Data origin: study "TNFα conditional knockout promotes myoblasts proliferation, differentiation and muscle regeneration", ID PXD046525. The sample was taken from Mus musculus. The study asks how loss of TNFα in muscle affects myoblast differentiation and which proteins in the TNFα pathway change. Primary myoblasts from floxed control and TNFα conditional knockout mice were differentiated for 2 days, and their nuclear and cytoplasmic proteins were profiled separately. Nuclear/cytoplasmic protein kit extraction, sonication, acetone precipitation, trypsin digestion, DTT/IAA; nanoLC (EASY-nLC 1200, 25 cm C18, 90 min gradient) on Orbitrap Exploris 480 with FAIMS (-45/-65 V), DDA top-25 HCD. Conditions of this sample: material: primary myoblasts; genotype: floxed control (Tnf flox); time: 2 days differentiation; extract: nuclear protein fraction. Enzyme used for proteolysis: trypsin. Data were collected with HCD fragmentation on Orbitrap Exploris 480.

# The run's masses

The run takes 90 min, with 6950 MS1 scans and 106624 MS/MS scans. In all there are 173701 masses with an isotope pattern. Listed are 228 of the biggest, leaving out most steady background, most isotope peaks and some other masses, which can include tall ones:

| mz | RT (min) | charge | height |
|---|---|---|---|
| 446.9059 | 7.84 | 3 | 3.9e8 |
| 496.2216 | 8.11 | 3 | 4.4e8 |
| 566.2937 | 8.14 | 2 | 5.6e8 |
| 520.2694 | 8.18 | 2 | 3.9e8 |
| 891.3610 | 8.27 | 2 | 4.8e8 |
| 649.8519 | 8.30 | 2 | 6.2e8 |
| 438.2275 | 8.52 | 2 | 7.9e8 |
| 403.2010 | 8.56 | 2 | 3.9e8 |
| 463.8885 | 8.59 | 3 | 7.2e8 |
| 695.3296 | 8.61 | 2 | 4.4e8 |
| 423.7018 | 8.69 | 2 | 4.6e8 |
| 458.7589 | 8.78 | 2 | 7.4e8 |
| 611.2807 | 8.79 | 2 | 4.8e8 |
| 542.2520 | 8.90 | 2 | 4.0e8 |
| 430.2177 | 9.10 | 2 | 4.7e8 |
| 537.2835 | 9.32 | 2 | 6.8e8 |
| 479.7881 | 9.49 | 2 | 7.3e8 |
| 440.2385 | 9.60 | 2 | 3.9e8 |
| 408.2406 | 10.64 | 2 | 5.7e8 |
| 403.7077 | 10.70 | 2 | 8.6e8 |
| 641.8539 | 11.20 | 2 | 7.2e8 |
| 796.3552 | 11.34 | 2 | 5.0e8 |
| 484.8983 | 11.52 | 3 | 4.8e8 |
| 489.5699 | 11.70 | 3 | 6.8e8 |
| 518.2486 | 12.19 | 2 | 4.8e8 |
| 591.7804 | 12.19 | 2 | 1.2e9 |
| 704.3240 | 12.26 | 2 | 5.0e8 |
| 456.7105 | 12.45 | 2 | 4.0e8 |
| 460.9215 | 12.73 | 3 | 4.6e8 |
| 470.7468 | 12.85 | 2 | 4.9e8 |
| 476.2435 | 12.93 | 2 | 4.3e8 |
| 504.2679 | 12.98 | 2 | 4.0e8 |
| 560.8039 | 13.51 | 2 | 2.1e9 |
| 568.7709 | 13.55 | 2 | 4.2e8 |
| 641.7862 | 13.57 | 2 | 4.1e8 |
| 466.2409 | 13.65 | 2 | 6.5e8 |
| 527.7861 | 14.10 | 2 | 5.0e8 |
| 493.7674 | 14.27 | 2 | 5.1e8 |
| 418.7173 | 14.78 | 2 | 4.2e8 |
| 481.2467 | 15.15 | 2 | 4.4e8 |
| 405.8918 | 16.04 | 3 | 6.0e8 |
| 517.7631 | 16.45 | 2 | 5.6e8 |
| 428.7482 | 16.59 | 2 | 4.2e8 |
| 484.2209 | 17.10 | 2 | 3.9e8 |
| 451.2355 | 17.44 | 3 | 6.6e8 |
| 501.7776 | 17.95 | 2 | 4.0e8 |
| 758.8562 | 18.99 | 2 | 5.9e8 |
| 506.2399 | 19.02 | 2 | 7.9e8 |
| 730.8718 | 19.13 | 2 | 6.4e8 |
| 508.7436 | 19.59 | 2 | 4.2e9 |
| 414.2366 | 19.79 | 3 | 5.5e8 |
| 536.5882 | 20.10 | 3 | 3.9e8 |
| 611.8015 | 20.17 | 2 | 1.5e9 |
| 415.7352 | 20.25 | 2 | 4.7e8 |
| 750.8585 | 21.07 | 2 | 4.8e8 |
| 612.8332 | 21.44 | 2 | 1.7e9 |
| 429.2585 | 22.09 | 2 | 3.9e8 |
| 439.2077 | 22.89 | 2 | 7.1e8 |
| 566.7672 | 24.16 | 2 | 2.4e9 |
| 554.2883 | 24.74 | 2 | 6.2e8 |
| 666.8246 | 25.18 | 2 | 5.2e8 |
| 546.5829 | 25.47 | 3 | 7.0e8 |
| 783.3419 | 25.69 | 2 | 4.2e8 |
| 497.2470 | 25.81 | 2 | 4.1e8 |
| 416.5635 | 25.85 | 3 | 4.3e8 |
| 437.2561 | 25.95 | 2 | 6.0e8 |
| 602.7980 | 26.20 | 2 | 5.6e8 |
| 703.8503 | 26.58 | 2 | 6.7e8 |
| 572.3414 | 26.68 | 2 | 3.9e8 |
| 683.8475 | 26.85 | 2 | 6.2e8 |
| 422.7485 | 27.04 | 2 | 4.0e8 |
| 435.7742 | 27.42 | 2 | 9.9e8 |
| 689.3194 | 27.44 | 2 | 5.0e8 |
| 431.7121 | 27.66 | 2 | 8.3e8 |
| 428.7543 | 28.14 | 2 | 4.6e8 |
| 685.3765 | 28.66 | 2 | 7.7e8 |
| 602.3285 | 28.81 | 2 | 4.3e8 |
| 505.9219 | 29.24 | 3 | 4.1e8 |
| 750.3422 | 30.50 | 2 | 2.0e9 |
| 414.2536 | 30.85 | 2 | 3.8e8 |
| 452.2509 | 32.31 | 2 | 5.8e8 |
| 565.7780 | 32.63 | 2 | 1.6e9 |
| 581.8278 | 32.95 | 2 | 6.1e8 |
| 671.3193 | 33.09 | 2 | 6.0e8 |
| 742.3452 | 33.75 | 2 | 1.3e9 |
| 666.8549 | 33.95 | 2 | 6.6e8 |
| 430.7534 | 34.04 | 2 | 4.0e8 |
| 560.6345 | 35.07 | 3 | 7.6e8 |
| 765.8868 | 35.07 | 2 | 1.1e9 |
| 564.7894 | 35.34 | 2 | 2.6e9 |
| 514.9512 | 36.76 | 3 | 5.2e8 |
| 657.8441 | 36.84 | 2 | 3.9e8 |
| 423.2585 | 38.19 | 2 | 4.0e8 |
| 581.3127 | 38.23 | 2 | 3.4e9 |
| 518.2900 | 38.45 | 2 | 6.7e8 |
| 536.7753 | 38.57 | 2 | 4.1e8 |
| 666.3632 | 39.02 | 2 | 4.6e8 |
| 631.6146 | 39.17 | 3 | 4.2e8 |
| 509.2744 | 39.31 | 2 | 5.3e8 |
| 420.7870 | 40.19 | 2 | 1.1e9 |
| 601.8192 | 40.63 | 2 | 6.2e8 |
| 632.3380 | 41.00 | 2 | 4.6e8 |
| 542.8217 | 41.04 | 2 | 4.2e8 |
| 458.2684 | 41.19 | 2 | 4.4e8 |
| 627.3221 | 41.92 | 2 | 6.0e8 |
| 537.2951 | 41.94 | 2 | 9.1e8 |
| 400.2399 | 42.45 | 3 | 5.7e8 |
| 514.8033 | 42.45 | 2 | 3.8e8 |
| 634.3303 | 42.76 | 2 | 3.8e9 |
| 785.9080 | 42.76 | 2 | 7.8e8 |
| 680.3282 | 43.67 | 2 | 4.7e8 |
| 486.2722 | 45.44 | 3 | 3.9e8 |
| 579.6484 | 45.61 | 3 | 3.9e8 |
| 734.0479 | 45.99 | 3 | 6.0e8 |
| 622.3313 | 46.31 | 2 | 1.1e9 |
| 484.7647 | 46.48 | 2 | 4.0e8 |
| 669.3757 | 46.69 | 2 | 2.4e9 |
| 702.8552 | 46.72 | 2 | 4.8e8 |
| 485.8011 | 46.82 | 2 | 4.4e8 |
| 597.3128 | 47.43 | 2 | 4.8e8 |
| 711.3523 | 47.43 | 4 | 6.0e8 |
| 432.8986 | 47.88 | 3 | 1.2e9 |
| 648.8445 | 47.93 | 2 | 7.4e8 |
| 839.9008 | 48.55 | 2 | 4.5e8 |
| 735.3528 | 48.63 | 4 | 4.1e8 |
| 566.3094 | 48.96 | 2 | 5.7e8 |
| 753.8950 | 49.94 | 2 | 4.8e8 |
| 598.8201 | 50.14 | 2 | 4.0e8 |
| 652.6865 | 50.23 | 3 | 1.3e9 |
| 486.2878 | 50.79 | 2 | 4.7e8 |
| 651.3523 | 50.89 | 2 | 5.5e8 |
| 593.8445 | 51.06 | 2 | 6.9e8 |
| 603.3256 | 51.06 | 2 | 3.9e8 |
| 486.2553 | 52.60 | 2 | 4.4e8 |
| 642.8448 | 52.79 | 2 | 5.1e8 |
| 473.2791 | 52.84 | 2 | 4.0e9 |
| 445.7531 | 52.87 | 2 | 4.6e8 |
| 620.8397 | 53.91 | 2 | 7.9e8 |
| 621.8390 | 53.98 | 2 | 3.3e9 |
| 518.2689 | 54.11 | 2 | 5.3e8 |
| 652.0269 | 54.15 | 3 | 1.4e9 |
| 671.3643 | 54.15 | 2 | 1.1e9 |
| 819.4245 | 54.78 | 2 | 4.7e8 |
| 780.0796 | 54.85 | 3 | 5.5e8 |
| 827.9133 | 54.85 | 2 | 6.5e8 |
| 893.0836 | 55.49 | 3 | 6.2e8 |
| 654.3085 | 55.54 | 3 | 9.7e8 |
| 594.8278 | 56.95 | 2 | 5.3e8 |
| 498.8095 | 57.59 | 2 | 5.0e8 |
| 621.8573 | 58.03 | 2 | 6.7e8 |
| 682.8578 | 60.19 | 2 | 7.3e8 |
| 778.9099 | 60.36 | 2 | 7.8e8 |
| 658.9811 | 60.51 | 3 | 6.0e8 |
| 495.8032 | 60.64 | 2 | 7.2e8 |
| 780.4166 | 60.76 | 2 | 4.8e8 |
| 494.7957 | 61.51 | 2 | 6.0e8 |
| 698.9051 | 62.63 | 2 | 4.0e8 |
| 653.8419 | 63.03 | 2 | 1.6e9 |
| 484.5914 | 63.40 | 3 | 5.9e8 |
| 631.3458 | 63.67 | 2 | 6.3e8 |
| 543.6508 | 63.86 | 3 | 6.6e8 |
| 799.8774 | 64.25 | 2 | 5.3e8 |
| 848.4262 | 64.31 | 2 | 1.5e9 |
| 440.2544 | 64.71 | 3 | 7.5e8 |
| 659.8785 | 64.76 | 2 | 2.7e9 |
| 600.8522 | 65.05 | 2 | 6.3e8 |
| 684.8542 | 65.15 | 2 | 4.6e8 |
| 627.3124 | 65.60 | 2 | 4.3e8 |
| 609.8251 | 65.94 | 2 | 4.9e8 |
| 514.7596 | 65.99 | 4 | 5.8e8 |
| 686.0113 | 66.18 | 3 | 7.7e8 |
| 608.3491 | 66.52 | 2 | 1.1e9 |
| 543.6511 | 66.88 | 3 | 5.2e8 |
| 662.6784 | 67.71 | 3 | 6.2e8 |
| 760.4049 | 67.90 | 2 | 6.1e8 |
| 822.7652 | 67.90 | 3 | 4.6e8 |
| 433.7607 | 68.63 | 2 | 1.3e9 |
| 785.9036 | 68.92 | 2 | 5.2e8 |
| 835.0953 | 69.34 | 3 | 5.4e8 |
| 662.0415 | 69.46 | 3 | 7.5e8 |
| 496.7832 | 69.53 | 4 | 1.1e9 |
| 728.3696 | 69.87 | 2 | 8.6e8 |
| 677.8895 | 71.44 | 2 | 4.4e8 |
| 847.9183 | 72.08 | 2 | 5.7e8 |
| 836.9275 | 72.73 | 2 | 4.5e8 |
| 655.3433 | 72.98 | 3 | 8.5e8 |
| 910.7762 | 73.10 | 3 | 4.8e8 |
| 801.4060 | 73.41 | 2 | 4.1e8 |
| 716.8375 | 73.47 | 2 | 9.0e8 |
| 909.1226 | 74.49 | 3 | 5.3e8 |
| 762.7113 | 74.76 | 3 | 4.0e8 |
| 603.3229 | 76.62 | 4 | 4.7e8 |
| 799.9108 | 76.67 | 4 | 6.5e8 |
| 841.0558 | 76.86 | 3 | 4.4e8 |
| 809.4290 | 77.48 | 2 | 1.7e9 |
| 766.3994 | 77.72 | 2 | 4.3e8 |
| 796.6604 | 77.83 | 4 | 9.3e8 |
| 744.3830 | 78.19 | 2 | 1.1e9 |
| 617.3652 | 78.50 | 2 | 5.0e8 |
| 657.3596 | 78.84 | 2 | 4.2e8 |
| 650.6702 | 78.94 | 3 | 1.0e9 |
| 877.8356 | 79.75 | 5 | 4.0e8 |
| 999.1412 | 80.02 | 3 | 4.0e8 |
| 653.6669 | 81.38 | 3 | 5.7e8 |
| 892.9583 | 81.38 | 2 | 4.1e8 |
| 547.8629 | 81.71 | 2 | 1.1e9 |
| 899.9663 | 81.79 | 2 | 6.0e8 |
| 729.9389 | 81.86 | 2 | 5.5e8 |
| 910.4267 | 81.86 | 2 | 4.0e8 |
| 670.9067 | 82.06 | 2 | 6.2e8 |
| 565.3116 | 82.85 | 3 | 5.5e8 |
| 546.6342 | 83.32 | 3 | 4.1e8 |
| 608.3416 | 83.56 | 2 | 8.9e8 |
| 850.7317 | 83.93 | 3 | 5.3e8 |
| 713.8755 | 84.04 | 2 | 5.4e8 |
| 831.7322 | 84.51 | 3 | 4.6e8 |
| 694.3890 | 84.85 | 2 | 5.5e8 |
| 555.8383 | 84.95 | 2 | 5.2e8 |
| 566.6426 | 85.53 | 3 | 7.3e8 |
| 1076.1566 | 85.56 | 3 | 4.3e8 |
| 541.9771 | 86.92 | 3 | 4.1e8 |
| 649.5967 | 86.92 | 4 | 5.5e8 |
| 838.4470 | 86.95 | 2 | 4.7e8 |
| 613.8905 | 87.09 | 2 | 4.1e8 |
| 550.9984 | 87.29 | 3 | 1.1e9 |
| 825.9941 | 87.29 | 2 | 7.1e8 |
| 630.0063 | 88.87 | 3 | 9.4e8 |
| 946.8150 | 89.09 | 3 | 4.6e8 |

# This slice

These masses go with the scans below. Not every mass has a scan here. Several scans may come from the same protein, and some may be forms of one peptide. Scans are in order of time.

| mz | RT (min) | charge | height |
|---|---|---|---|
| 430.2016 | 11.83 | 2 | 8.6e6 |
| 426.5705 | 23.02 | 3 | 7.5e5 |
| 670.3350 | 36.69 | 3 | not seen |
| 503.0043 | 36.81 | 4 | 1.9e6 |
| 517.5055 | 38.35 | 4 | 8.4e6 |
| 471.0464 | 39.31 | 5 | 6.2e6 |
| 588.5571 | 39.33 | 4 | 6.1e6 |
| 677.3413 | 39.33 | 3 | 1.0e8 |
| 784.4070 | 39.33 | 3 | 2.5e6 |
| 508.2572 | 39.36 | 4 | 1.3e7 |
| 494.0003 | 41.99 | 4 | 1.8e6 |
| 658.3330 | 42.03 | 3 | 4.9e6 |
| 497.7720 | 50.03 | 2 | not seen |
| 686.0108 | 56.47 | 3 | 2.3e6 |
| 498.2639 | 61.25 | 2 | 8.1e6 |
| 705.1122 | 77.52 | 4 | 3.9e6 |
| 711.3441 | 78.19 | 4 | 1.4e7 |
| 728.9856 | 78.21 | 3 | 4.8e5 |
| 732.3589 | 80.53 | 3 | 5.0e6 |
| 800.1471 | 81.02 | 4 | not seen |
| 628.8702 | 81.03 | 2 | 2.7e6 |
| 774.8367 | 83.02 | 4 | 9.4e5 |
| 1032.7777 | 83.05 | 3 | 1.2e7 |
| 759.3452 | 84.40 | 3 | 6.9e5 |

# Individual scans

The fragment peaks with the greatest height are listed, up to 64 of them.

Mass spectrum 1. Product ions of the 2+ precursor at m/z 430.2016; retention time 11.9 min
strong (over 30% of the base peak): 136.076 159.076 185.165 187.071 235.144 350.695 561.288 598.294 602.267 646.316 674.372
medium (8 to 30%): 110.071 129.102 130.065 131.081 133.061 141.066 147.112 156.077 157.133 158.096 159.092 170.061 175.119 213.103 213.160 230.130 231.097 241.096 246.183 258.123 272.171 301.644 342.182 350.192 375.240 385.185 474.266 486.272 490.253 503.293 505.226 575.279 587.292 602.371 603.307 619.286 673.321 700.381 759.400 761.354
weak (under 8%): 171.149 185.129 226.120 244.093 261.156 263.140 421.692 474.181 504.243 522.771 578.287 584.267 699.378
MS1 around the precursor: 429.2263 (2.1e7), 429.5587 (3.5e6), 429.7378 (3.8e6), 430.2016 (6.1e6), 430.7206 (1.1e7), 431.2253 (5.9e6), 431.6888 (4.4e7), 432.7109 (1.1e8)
Peak identities: 147.112 y1 +K; 261.156 y2 +N; 505.226 y4 +N[Deamidated]E; 602.267 y5 +P; 301.644 y5^2; 673.321 y6 +A; 258.123 b2 +WA; 129.102 y1-18; 584.267 y5-18; 230.130 a2; 421.692 p-17^2; 159.092 Imm-W
Interpretation: WAPN[Deamidated]ENK
Reliability: 0.75
Alternatives: something else (0.25)
From: Actin-related protein 2/3 complex subunit 1B (Arpc1b, Q9WV32), if the peptide is right

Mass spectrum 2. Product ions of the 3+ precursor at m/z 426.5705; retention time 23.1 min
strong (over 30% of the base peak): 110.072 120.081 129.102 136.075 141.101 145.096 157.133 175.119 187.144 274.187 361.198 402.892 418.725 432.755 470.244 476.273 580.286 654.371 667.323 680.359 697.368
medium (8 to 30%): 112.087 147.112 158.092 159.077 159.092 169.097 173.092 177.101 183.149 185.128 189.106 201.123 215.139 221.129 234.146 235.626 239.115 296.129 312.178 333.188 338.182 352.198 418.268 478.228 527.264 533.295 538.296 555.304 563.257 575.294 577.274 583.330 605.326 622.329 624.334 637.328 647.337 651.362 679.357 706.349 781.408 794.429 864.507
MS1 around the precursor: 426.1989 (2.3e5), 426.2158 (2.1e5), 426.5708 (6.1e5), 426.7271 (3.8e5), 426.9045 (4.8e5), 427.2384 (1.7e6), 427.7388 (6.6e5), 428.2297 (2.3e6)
Peak identities: 175.119 y1 +R; 333.188 y3 +AS; 470.244 y4 +H; 235.626 y4^2; 583.330 y5 +I; 654.371 y6 +A; 864.507 y8 +PL; 432.755 y8^2; 476.273 y9^2 +S; 555.304 y11^2 +SA; 402.892 y12^3 +P; 169.097 b2 +AP; 624.334 b7; 158.092 y1-17; 141.101 a2; 110.072 Imm-H; 112.087 Imm-R-17
Interpretation: APSASPLAIHASR
Reliability: 0.99
Alternatives: none found
From: MICAL-like protein 1 (Micall1, Q8BGT6)

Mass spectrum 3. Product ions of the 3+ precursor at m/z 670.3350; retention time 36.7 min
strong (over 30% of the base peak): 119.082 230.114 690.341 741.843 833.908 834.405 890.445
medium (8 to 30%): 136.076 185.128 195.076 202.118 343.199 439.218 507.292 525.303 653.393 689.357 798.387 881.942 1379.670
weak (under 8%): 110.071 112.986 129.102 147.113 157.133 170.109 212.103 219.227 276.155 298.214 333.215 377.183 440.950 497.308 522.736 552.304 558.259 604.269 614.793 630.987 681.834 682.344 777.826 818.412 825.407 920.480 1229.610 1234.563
Peak identities: 147.113 y1 +K; 276.155 y2 +E; 439.218 y3 +Y; 552.304 y4 +I; 689.357 y5 +H; 1379.670 y11; 690.341 y11^2; 741.843 y12^2 +C; 798.387 y13^2 +I; 833.908 y14^2 +A; 890.445 y15^2 +I; 230.114 b2 +TQ; 343.199 b3 +I; 129.102 y1-18; 681.834 y11-17^2; 881.942 y15-17^2; 212.103 b2-18; 202.118 a2; 157.133 IA-28 internal; 185.128 IA internal; 298.214 IAI internal; 110.071 Imm-H; 136.076 Imm-Y; 834.405 y14^2 isotope
Interpretation: TQIAICPNNHEVHIYEK
Reliability: 0.99
Alternatives: none found
From: Actin-related protein 2/3 complex subunit 1B (Arpc1b, Q9WV32)

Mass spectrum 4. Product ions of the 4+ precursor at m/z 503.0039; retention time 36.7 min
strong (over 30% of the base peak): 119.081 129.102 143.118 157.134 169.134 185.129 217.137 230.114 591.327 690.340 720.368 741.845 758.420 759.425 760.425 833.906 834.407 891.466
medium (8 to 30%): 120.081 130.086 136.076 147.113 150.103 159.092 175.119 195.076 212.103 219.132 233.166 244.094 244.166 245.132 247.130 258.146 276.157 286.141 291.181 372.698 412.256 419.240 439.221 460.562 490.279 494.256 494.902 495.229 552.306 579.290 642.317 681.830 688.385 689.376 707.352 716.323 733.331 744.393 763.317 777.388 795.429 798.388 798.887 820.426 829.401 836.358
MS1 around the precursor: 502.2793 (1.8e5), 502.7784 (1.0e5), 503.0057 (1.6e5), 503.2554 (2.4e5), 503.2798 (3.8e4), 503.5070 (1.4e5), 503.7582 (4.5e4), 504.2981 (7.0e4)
The same neutral mass as scan 3, in a different charge state and at about the same time. The peaks in common include that scan's y1, y2, y3, y4, y11^2, y12^2, y13^2 and y14^2.
Peak identities: 147.113 y1 +K; 276.157 y2 +E; 439.221 y3 +Y; 552.306 y4 +I; 690.340 y11^2; 460.562 y11^3; 741.845 y12^2 +C; 494.902 y12^3; 798.388 y13^2 +I; 833.906 y14^2 +A; 230.114 b2 +TQ; 129.102 y1-18; 130.086 y1-17; 258.146 y2-18; 681.830 y11-17^2; 733.331 y12-17^2; 212.103 b2-18; 777.388 b14-17^2; 136.076 Imm-Y; 798.887 y13^2 isotope; 834.407 y14^2 isotope
Interpretation: TQIAICPNNHEVHIYEK
Reliability: 0.99
Alternatives: none found
From: Actin-related protein 2/3 complex subunit 1B (Arpc1b, Q9WV32)

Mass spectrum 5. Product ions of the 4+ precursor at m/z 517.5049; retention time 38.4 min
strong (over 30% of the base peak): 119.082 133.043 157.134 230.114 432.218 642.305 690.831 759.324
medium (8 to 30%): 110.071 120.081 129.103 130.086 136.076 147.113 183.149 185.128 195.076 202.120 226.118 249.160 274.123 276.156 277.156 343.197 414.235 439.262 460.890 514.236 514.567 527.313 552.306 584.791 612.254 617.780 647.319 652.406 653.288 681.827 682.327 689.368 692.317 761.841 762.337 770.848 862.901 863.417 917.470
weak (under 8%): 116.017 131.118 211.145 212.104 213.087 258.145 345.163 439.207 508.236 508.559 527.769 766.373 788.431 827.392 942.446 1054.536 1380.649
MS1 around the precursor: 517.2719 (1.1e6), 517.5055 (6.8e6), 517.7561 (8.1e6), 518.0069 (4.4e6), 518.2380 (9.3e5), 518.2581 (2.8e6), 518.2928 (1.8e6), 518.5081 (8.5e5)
Against scan 4, the neutral mass is about 58.00 Da heavier. The peaks in common include scan 4's b2, y1, y2 and y4. Shifted by that mass, divided by the ion's charge: scan 4's y12^2 to 770.848, y12^3 to 514.236, y13^2 to 827.392, y14^2 to 862.901.
Peak identities: 147.113 y1 +K; 276.156 y2 +E; 552.306 y4 +IY; 689.368 y5 +H; 788.431 y6 +V; 917.470 y7 +E; 1054.536 y8 +H; 527.769 y8^2; 584.791 y9^2 +N; 642.305 y10^2 +N[Deamidated]; 1380.649 y11 +P; 690.831 y11^2; 460.890 y11^3; 770.848 y12^2 +C[Carbamidomethyl]; 514.236 y12^3; 827.392 y13^2 +I; 862.901 y14^2 +A; 230.114 b2 +TQ; 343.197 b3 +I; 414.235 b4 +A; 527.313 b5 +I; 129.103 y1-18; 130.086 y1-17; 258.145 y2-18; 681.827 y11-18^2; 682.327 y11-17^2; 761.841 y12-18^2; 762.337 y12-17^2; 212.104 b2-18; 213.087 b2-17; 202.120 a2; 157.134 IA-28 internal; 185.128 IA internal; 249.160 IY-28 internal; 274.123 IC[Carbamidomethyl] internal; 277.156 IY internal; 110.071 Imm-H; 133.043 Imm-C(cam); 136.076 Imm-Y; 514.567 y12^3 isotope
Interpretation: TQIAIC[Carbamidomethyl]PN[Deamidated]NHEVHIYEK
Reliability: 0.90
Alternatives: TQIAIC[Carbamidomethyl]PNN[Deamidated]HEVHIYEK (0.05)
Positional isomers that this scan does not fully resolve.
From: Actin-related protein 2/3 complex subunit 1B (Arpc1b, Q9WV32)

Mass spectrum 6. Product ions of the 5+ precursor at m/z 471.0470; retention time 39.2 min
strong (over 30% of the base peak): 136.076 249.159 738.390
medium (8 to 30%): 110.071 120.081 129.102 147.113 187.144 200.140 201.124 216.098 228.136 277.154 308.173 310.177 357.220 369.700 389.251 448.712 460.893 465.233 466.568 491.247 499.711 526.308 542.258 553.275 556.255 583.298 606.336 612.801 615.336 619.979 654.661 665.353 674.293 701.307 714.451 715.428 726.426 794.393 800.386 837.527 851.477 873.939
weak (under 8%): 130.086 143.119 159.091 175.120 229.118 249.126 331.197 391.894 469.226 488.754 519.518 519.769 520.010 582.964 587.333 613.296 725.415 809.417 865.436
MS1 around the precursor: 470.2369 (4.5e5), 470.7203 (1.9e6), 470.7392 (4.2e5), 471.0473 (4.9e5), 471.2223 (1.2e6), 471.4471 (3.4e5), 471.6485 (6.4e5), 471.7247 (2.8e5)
Peak identities: 175.120 y1 +R; 389.251 y3 +TI; 526.308 y4 +H; 738.390 y6 +PD; 369.700 y6^2; 851.477 y7 +I; 809.417 y14^2; 873.939 y15^2 +E; 582.964 y15^3; 654.661 y17^3 +SQ; 277.154 b2 +LY; 865.436 y15-17^2; 249.159 a2; 201.124 IS internal; 216.098 SQ internal; 110.071 Imm-H; 136.076 Imm-Y; 583.298 y15^3 isotope
Interpretation: LYISQESDKDAHLIPDHTIR
Reliability: 0.90
Alternatives: none found
From: Phosphatidylinositol 4-kinase alpha (Pi4ka, E9Q3L2)

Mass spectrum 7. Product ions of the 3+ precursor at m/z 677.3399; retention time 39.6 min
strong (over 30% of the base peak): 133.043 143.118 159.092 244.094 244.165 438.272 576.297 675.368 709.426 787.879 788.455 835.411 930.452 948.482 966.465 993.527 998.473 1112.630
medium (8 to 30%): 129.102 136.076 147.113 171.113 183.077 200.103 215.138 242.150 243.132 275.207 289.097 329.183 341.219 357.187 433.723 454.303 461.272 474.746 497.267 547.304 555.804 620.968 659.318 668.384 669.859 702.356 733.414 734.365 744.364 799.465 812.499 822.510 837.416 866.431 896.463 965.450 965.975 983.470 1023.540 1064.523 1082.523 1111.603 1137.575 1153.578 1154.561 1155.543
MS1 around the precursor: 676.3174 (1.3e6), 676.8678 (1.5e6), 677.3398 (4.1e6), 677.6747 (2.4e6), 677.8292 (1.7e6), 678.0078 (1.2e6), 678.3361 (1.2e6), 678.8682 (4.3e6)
Peak identities: 147.113 y1 +K; 275.207 y2 +K; 461.272 y4 +AD; 576.297 y5 +D; 675.368 y6 +V; 788.455 y7 +L; 948.482 y8 +C[Carbamidomethyl]; 474.746 y8^2; 744.364 y13^2; 787.879 y14^2 +S; 837.416 y15^2 +V; 930.452 y16^2 +W; 965.975 y17^2 +A; 171.113 b2 +VA; 983.470 b9; 1082.523 b10 +V; 129.102 y1-18; 329.183 y6-18^2; 965.450 b9-18; 1064.523 b10-18; 143.118 a2; 133.043 Imm-C(cam); 159.092 Imm-W
Interpretation: VAWVSHDSTVC[Carbamidomethyl]LVDADKK
Reliability: 0.99
Alternatives: none found
From: Actin-related protein 2/3 complex subunit 1B (Arpc1b, Q9WV32)

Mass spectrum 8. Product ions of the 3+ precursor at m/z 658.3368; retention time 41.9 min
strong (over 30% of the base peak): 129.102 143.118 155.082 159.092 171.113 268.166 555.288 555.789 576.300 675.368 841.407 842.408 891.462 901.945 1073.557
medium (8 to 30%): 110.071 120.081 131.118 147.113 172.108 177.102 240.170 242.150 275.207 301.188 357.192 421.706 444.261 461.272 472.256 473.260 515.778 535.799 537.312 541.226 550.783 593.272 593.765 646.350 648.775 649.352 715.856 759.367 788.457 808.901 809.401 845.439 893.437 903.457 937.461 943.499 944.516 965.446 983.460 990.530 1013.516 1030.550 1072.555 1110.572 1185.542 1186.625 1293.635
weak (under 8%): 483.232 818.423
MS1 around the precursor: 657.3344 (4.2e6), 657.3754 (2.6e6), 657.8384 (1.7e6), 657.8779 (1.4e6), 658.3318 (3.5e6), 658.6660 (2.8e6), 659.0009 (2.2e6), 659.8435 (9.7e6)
Against scan 7, the neutral mass is about 57.01 Da lighter. Recurring here: that scan's b2, b9, y1, y2, y4, y5, y6 and y7. Shifted by that mass, divided by the ion's charge: scan 7's y8 to 891.462, y13^2 to 715.856, y14^2 to 759.367, y15^2 to 808.901, y16^2 to 901.945.
Peak identities: 147.113 y1 +K; 275.207 y2 +K; 461.272 y4 +AD; 576.300 y5 +D; 675.368 y6 +V; 788.457 y7 +L; 891.462 y8 +C; 990.530 y9 +V; 1293.635 y12 +DST; 715.856 y13^2 +H; 759.367 y14^2 +S; 808.901 y15^2 +V; 901.945 y16^2 +W; 937.461 y17^2 +A; 171.113 b2 +VA; 357.192 b3 +W; 983.460 b9; 1185.542 b11 +VC; 593.272 b11^2; 129.102 y1-18; 965.446 b9-18; 483.232 b9-18^2; 143.118 a2; 110.071 Imm-H; 159.092 Imm-W; 809.401 y15^2 isotope
Interpretation: VAWVSHDSTVCLVDADKK
Reliability: 0.90
Alternatives: none found
From: Actin-related protein 2/3 complex subunit 1B (Arpc1b, Q9WV32)

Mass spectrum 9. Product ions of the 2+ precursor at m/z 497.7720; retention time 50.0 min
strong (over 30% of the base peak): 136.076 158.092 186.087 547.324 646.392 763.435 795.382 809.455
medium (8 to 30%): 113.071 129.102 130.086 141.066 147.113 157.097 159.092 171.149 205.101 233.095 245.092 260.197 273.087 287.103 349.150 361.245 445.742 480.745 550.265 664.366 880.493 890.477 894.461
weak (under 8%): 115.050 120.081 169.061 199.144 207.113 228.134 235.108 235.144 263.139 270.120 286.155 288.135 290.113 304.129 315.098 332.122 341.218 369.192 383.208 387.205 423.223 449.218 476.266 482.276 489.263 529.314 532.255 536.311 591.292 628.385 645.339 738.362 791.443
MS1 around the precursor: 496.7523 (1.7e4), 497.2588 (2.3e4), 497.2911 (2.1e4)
Peak identities: 147.113 y1 +K; 260.197 y2 +L; 361.245 y3 +T; 547.324 y4 +W; 646.392 y5 +V; 809.455 y6 +Y; 880.493 y7 +A; 186.087 b2 +NA; 349.150 b3 +Y; 129.102 y1-18; 130.086 y1-17; 529.314 y4-18; 628.385 y5-18; 791.443 y6-18; 169.061 b2-17; 332.122 b3-17; 158.092 a2; 489.263 p-17^2; 207.113 AY-28 internal; 235.108 AY internal; 235.144 YV-28 internal; 263.139 YV internal; 286.155 VW internal; 288.135 WT internal; 369.192 VWT-18 internal; 387.205 VWT internal; 449.218 YVW internal; 550.265 YVWT internal; 136.076 Imm-Y; 159.092 Imm-W
Interpretation: NAYVWTLK
Reliability: 0.99
Alternatives: none found
From: Actin-related protein 2/3 complex subunit 1B (Arpc1b, Q9WV32)

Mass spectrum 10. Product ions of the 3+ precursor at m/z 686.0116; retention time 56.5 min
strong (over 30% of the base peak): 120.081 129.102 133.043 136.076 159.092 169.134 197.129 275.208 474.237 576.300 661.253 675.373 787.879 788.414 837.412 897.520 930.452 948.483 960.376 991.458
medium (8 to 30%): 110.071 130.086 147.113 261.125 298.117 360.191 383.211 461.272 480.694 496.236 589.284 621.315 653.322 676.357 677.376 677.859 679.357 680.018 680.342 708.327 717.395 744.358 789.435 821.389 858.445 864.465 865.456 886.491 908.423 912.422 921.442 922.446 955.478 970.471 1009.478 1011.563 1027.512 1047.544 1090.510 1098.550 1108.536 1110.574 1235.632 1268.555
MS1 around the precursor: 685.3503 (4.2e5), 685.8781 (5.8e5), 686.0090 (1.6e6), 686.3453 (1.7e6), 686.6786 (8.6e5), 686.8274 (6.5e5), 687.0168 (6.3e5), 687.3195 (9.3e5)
Relative to scan 7, the neutral mass is about 26.02 Da heavier. Recurring here: scan 7's y4, y5, y6, y8, y13^2, y14^2, y15^2 and y16^2. Moved by the same mass: scan 7's b2 to 197.129, b9 to 1009.478, b10 to 1108.536.
Peak identities: 147.113 y1 +K; 275.208 y2 +K; 461.272 y4 +AD; 576.300 y5 +D; 675.373 y6 +V; 948.483 y8 +C[Carbamidomethyl]L; 1047.544 y9 +V; 1235.632 y11 +ST; 744.358 y13^2 +HD; 787.879 y14^2 +S; 837.412 y15^2 +V; 930.452 y16^2 +W; 197.129 b2 +[Delta:H(2)C(2)]-VA; 383.211 b3 +W; 821.389 b7; 908.423 b8 +S; 1009.478 b9 +T; 1108.536 b10 +V; 1268.555 b11 +C[Carbamidomethyl]; 129.102 y1-18; 130.086 y1-17; 921.442 y16-18^2; 991.458 b9-18; 496.236 b9-18^2; 169.134 a2; 680.018 p-18^3; 680.342 p-17^3; 474.237 TVC[Carbamidomethyl]L internal; 110.071 Imm-H; 133.043 Imm-C(cam); 159.092 Imm-W
Interpretation: [Delta:H(2)C(2)]-VAWVSHDSTVC[Carbamidomethyl]LVDADKK
Reliability: 0.65
Alternatives: something else (0.35)
From: Actin-related protein 2/3 complex subunit 1B (Arpc1b, Q9WV32), if the peptide is right

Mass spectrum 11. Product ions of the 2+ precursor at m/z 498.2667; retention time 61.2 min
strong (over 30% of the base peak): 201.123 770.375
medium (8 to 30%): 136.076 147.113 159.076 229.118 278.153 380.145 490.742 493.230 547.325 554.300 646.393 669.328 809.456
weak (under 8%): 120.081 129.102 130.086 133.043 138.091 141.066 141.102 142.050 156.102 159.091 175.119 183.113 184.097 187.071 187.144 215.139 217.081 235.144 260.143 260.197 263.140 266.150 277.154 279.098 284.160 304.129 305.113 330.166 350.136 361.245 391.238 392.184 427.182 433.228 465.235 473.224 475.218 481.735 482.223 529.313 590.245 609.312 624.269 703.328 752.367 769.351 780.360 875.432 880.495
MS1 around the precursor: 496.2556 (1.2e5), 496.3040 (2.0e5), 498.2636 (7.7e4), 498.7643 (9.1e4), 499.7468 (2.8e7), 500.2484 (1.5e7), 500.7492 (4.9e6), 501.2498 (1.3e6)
Relative to scan 9, this peptide measures about 0.99 Da heavier. Recurring here: scan 9's y1, y2, y3, y4, y5, y6 and y7. Moved by the same mass: scan 9's b2 to 187.071, b3 to 350.136.
Peak identities: 147.113 y1 +K; 260.197 y2 +L; 361.245 y3 +T; 547.325 y4 +W; 646.393 y5 +V; 809.456 y6 +Y; 880.495 y7 +A; 187.071 b2 +N[Deamidated]A; 350.136 b3 +Y; 129.102 y1-18; 130.086 y1-17; 529.313 y4-18; 159.076 a2; 136.076 Imm-Y; 159.091 Imm-W
Interpretation: N[Deamidated]AYVWTLK
Reliability: 0.99
Alternatives: none found
From: Actin-related protein 2/3 complex subunit 1B (Arpc1b, Q9WV32)

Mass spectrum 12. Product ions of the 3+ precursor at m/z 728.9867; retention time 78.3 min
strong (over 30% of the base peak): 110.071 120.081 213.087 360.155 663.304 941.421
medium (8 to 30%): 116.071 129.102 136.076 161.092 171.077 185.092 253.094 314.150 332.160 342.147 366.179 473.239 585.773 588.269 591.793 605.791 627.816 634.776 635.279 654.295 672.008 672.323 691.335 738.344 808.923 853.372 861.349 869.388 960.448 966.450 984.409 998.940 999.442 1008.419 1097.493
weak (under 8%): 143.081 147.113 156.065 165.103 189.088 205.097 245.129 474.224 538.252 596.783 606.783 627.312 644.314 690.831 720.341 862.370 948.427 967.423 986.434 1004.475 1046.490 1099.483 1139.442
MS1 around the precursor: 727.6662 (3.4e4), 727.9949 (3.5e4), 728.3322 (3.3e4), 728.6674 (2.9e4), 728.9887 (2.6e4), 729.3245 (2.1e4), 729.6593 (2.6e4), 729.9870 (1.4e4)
Peak identities: 147.113 y1 +K; 538.252 y4 +FED; 861.349 y6 +C[Carbamidomethyl]Y; 1008.419 y7 +F; 941.421 y14^2; 998.940 y15^2 +D; 189.088 b2 +ST; 1046.490 b9; 129.102 y1-18; 171.077 b2-18; 654.295 b6-18; 161.092 a2; 120.081 Imm-F; 136.076 Imm-Y; 999.442 y15^2 isotope
Interpretation: STDPDRFQVMFC[Carbamidomethyl]YFEDK
Reliability: 0.99
Alternatives: none found
From: Phosphatidylinositol 4-kinase alpha (Pi4ka, E9Q3L2)

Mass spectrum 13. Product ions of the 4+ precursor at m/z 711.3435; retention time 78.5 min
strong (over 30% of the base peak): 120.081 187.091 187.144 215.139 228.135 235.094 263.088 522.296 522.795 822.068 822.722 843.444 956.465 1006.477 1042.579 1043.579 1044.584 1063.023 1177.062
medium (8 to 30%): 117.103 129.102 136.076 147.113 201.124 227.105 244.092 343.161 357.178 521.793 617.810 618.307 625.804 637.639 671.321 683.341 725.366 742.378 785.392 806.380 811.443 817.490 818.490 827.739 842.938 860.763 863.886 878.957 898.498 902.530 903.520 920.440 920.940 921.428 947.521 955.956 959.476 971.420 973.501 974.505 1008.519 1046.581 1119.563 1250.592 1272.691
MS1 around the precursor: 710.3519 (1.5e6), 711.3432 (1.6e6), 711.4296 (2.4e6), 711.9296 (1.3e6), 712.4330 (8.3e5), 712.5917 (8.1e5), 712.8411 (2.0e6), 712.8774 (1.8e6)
Peak identities: 147.113 y1 +K; 725.366 y6; 1250.592 y10; 625.804 y10^2; 806.380 y13^2 +HSH; 863.886 y14^2 +D; 920.440 y15^2 +L; 955.956 y16^2 +A; 637.639 y16^3; 1006.477 y17^2 +T; 671.321 y17^3; 1063.023 y18^2 +I; 1119.563 y19^2 +L; 827.739 y21^3 +QD; 860.763 y22^3 +V; 263.088 b2 +MM; 129.102 y1-18; 235.094 a2; 343.161 VQD internal; 357.178 QDL internal; 120.081 Imm-F; 136.076 Imm-Y; 920.940 y15^2 isotope; 956.465 y16^2 isotope
Interpretation: MMVQDLITALDHSHPQHYTQAMFK
Reliability: 0.99
Alternatives: none found
From: Phosphatidylinositol 4-kinase alpha (Pi4ka, E9Q3L2)

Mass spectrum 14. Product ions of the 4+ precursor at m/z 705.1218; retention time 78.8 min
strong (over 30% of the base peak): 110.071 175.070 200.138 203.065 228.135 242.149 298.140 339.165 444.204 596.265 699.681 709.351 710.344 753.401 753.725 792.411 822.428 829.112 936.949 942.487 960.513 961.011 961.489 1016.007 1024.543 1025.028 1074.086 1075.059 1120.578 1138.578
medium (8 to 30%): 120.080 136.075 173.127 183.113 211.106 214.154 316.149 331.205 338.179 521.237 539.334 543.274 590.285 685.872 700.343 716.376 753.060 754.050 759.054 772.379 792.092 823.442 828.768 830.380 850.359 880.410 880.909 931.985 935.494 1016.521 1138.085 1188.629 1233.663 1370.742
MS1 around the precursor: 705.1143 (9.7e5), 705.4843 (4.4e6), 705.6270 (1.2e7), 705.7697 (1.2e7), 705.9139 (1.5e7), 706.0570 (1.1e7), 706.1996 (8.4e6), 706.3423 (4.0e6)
Peak identities: 338.179 y2 +YR; 596.265 y4 +EE; 709.351 y5 +L; 822.428 y6 +L; 1120.578 y9 +GQL; 1233.663 y10 +L; 1370.742 y11 +H; 685.872 y11^2; 931.985 y15^2; 960.513 y16^2 +G; 1024.543 y17^2 +Q; 1074.086 y18^2 +V; 716.376 y18^3; 1138.085 y19^2 +Q; 792.092 y20^3 +V; 203.065 b2 +DS; 316.149 b3 +L; 444.204 b4 +Q; 543.274 b5 +V; 1016.007 y17-17^2; 298.140 b3-18; 175.070 a2; 110.071 Imm-H; 136.075 Imm-Y; 961.011 y16^2 isotope; 1138.578 y19^2 isotope
Interpretation: DSLQVQVQGNQIHHLGQLLLEEYR
Reliability: 0.99
Alternatives: none found
From: Eukaryotic translation initiation factor 2D (Eif2d, Q61211)

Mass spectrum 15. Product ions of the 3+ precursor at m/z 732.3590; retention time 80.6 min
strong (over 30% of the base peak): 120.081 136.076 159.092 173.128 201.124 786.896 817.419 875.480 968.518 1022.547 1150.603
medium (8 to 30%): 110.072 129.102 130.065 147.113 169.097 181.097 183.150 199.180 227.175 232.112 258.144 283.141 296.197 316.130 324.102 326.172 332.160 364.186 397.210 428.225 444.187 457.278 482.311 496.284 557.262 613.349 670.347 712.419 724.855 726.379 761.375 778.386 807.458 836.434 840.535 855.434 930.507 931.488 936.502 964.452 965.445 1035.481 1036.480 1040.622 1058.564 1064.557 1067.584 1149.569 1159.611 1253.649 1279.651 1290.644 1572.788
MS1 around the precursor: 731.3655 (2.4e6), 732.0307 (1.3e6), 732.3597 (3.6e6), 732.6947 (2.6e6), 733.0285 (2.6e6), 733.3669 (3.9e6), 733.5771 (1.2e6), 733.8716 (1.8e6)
Peak identities: 147.113 y1 +K; 428.225 y4 +SGH; 557.262 y5 +E; 670.347 y6 +L; 817.419 y7 +F; 930.507 y8 +L; 1058.564 y9 +Q; 1159.611 y10 +T; 1290.644 y11 +M; 1572.788 y14 +PAN; 786.896 y14^2; 836.434 y15^2 +V; 201.124 b2 +SL; 364.186 b3 +Y; 129.102 y1-18; 778.386 y14-17^2; 173.128 a2; 169.097 PA internal; 283.141 PAN internal; 324.102 YC[Carbamidomethyl] internal; 110.072 Imm-H; 120.081 Imm-F; 136.076 Imm-Y
Interpretation: SLYC[Carbamidomethyl]VPANMTQLFLESGHK
Reliability: 0.99
Alternatives: none found
From: Eukaryotic translation initiation factor 2D (Eif2d, Q61211)

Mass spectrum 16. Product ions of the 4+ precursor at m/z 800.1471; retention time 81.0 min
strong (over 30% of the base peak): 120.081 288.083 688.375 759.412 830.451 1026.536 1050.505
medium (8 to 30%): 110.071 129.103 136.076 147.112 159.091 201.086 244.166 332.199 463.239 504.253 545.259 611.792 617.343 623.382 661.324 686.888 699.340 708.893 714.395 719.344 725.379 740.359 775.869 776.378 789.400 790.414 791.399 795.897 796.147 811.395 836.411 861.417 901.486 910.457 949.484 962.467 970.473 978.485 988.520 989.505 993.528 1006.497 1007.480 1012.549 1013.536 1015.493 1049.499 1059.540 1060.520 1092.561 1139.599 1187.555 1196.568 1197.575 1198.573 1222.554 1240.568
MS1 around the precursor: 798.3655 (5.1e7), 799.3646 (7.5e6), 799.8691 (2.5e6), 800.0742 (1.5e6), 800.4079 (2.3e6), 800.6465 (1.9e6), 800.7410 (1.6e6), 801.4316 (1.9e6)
Peak identities: 147.112 y1 +K; 699.340 y6; 836.411 y7 +H; 949.484 y8 +L; 791.399 y14^2; 962.467 y18^2; 129.103 y1-18; 795.897 p-17^4; 110.071 Imm-H; 120.081 Imm-F; 136.076 Imm-Y; 159.091 Imm-W; 796.147 p-17^4 isotope
Interpretation: HQNWVSGLSQHTGLAMATESILHFAGYNK
Reliability: 0.60
Alternatives: something else (0.40)
From: Phosphatidylinositol 4-kinase alpha (Pi4ka, E9Q3L2), if the peptide is right
Likely interfering peptide: KNFESLSEAFSVASAAAALSQNR, charge 3, m/z 800.07; its peaks: 504.253 y4; 688.375 y6; 759.412 y7; 901.486 y9

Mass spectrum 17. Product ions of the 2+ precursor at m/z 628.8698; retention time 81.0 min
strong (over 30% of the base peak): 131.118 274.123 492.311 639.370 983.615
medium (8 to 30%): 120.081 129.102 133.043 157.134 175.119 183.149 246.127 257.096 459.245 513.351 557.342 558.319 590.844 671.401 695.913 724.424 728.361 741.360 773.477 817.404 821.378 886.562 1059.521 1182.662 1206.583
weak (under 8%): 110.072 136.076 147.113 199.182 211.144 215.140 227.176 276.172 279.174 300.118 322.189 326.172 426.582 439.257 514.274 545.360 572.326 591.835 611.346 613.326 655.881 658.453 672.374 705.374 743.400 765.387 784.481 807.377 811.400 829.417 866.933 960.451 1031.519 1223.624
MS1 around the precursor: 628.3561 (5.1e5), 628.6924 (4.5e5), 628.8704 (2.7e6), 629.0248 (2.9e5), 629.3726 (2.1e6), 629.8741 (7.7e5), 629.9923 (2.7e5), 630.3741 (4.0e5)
Peak identities: 147.113 y1 +K; 658.453 y6; 773.477 y7 +D; 886.562 y8 +I; 983.615 y9 +P; 492.311 y9^2; 572.326 y10^2 +C[Carbamidomethyl]; 274.123 b2 +LC[Carbamidomethyl]; 129.102 y1-18; 246.127 a2; 326.172 PID internal; 439.257 PIDI internal; 133.043 Imm-C(cam)
Interpretation: LC[Carbamidomethyl]PIDITLALK
Reliability: 0.99
Alternatives: none found
From: Eukaryotic translation initiation factor 2D (Eif2d, Q61211)

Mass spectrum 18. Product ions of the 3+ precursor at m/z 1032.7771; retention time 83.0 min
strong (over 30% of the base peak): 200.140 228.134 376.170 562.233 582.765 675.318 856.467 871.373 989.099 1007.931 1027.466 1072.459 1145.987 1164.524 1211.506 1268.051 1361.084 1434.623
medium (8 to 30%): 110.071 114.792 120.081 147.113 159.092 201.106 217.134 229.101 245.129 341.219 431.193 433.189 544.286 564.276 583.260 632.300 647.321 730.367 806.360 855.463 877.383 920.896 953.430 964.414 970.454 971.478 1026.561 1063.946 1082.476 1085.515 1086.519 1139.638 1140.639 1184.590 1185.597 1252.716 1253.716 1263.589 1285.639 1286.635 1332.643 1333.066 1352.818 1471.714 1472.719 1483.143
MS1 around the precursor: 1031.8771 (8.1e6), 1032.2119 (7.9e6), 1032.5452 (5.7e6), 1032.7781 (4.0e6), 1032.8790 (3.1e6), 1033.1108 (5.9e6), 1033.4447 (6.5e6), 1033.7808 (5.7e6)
Peak identities: 564.276 y6; 871.373 y8 +C[Carbamidomethyl]F; 1027.466 y10 +GV; 1164.524 y11 +H; 582.765 y11^2; 1263.589 y12 +V; 632.300 y12^2; 877.383 y16^2; 920.896 y17^2 +S; 964.414 y18^2 +S; 1007.931 y19^2 +S; 1072.459 y20^2 +E; 1145.987 y21^2 +F; 1211.506 y22^2 +M; 1268.051 y23^2 +L; 1361.084 y25^2 +GE; 1434.623 y26^2 +F; 1483.143 y27^2 +P; 989.099 y27^3; 229.101 b2 +MP; 376.170 b3 +F; 433.189 b4 +G; 562.233 b5 +E; 675.318 b6 +L; 806.360 b7 +M; 953.430 b8 +F; 1082.476 b9 +E; 1063.946 b19^2; 201.106 a2; 647.321 a6; 217.134 PF-28 internal; 245.129 PF internal; 431.193 PFGE internal; 110.071 Imm-H; 120.081 Imm-F; 159.092 Imm-W
Interpretation: MPFGELMFESSSSC[Carbamidomethyl]GWVHGVC[Carbamidomethyl]FSASGSR
Reliability: 0.99
Alternatives: none found
From: Actin-related protein 2/3 complex subunit 1B (Arpc1b, Q9WV32)
Likely interfering peptide: NIILEEGKEILVGDVGQTVDDPYTTFVK, charge 3, m/z 1031.54; its peaks: 147.113 y1; 228.134 b2; 341.219 b3; 855.463 y7; 1085.515 y9; 1139.638 b10; 1184.590 y10; 1252.716 b11; 1285.639 y11

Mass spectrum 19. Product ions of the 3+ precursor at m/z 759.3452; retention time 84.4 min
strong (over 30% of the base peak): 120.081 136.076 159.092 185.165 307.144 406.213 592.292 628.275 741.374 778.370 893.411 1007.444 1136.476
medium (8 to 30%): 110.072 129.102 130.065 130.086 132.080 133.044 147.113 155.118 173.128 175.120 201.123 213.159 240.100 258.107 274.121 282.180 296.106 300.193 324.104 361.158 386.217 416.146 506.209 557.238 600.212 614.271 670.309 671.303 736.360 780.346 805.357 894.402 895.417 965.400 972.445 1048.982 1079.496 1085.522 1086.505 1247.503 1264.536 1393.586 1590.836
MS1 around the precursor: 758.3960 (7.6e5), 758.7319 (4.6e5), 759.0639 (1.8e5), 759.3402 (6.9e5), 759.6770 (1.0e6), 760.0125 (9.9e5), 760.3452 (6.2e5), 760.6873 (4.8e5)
Peak identities: 147.113 y1 +K; 307.144 y2 +C[Carbamidomethyl]; 406.213 y3 +V; 592.292 y4 +W; 778.370 y5 +W; 893.411 y6 +D; 1007.444 y7 +N; 1136.476 y8 +E; 1264.536 y9 +Q; 1393.586 y10 +E; 213.159 b2 +VI; 300.193 b3 +S; 736.360 b6 +IC[Carbamidomethyl]Y; 129.102 y1-18; 130.086 y1-17; 1247.503 y9-17; 282.180 b3-18; 185.165 a2; 173.128 IS-28 internal; 201.123 IS internal; 240.100 EQ-18 internal; 258.107 EQ internal; 274.121 IC[Carbamidomethyl] internal; 296.106 C[Carbamidomethyl]Y-28 internal; 324.104 C[Carbamidomethyl]Y internal; 600.212 C[Carbamidomethyl]YFE internal; 120.081 Imm-F; 133.044 Imm-C(cam); 136.076 Imm-Y; 159.092 Imm-W
Interpretation: VISIC[Carbamidomethyl]YFEQENDWWVC[Carbamidomethyl]K
Reliability: 0.99
Alternatives: none found
From: Actin-related protein 2/3 complex subunit 1B (Arpc1b, Q9WV32)

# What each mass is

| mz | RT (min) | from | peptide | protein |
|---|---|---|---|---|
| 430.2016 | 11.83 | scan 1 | WAPN[Deamidated]ENK (uncertain) | Arpc1b, if the peptide is right |
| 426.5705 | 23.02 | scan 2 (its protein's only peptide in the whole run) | APSASPLAIHASR | Micall1 (rests on one peptide) |
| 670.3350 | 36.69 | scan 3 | TQIAICPNNHEVHIYEK | Arpc1b |
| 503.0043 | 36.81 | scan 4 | TQIAICPNNHEVHIYEK | Arpc1b |
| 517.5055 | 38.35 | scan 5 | TQIAIC[Carbamidomethyl]PN[Deamidated]NHEVHIYEK (site uncertain) | Arpc1b |
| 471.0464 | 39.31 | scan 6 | LYISQESDKDAHLIPDHTIR | Pi4ka |
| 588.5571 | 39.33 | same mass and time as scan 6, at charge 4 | LYISQESDKDAHLIPDHTIR | Pi4ka |
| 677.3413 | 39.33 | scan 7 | VAWVSHDSTVC[Carbamidomethyl]LVDADKK | Arpc1b |
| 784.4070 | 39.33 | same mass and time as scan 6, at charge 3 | LYISQESDKDAHLIPDHTIR | Pi4ka |
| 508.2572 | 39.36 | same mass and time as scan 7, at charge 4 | VAWVSHDSTVC[Carbamidomethyl]LVDADKK | Arpc1b |
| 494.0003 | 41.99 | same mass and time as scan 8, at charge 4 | VAWVSHDSTVCLVDADKK | Arpc1b |
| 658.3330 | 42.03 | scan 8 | VAWVSHDSTVCLVDADKK | Arpc1b |
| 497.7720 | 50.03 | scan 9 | NAYVWTLK | Arpc1b |
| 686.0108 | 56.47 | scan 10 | [Delta:H(2)C(2)]-VAWVSHDSTVC[Carbamidomethyl]LVDADKK (uncertain) | Arpc1b, if the peptide is right |
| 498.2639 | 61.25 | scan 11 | N[Deamidated]AYVWTLK | Arpc1b |
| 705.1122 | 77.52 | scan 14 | DSLQVQVQGNQIHHLGQLLLEEYR | Eif2d |
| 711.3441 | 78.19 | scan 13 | MMVQDLITALDHSHPQHYTQAMFK | Pi4ka |
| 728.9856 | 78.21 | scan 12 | STDPDRFQVMFC[Carbamidomethyl]YFEDK | Pi4ka |
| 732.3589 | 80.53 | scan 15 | SLYC[Carbamidomethyl]VPANMTQLFLESGHK | Eif2d |
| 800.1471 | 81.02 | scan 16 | HQNWVSGLSQHTGLAMATESILHFAGYNK (uncertain) | Pi4ka, if the peptide is right |
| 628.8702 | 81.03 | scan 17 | LC[Carbamidomethyl]PIDITLALK | Eif2d |
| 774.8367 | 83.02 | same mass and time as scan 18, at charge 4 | MPFGELMFESSSSC[Carbamidomethyl]GWVHGVC[Carbamidomethyl]FSASGSR | Arpc1b |
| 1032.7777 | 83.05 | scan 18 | MPFGELMFESSSSC[Carbamidomethyl]GWVHGVC[Carbamidomethyl]FSASGSR | Arpc1b |
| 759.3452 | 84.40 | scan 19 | VISIC[Carbamidomethyl]YFEQENDWWVC[Carbamidomethyl]K | Arpc1b |

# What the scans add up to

- Scans 3, 4, 5, 7, 8, 9, 11, 18 and 19: 5 peptides of Actin-related protein 2/3 complex subunit 1B (Arpc1b, Q9WV32). These scans cover residues 21-37, 75-82, 119-135 and 189-234 of its 372 residues. Scans 1 and 10 may belong here too.
- Scans 6, 12 and 13: 3 peptides of Phosphatidylinositol 4-kinase alpha (Pi4ka, E9Q3L2). These scans cover residues 602-621, 910-926 and 1175-1198 of its 2105 residues. Scan 16 may belong here too.
- Scans 14, 15 and 17: 3 peptides of Eukaryotic translation initiation factor 2D (Eif2d, Q61211). These scans cover residues 370-388, 475-485 and 529-552 of its 570 residues.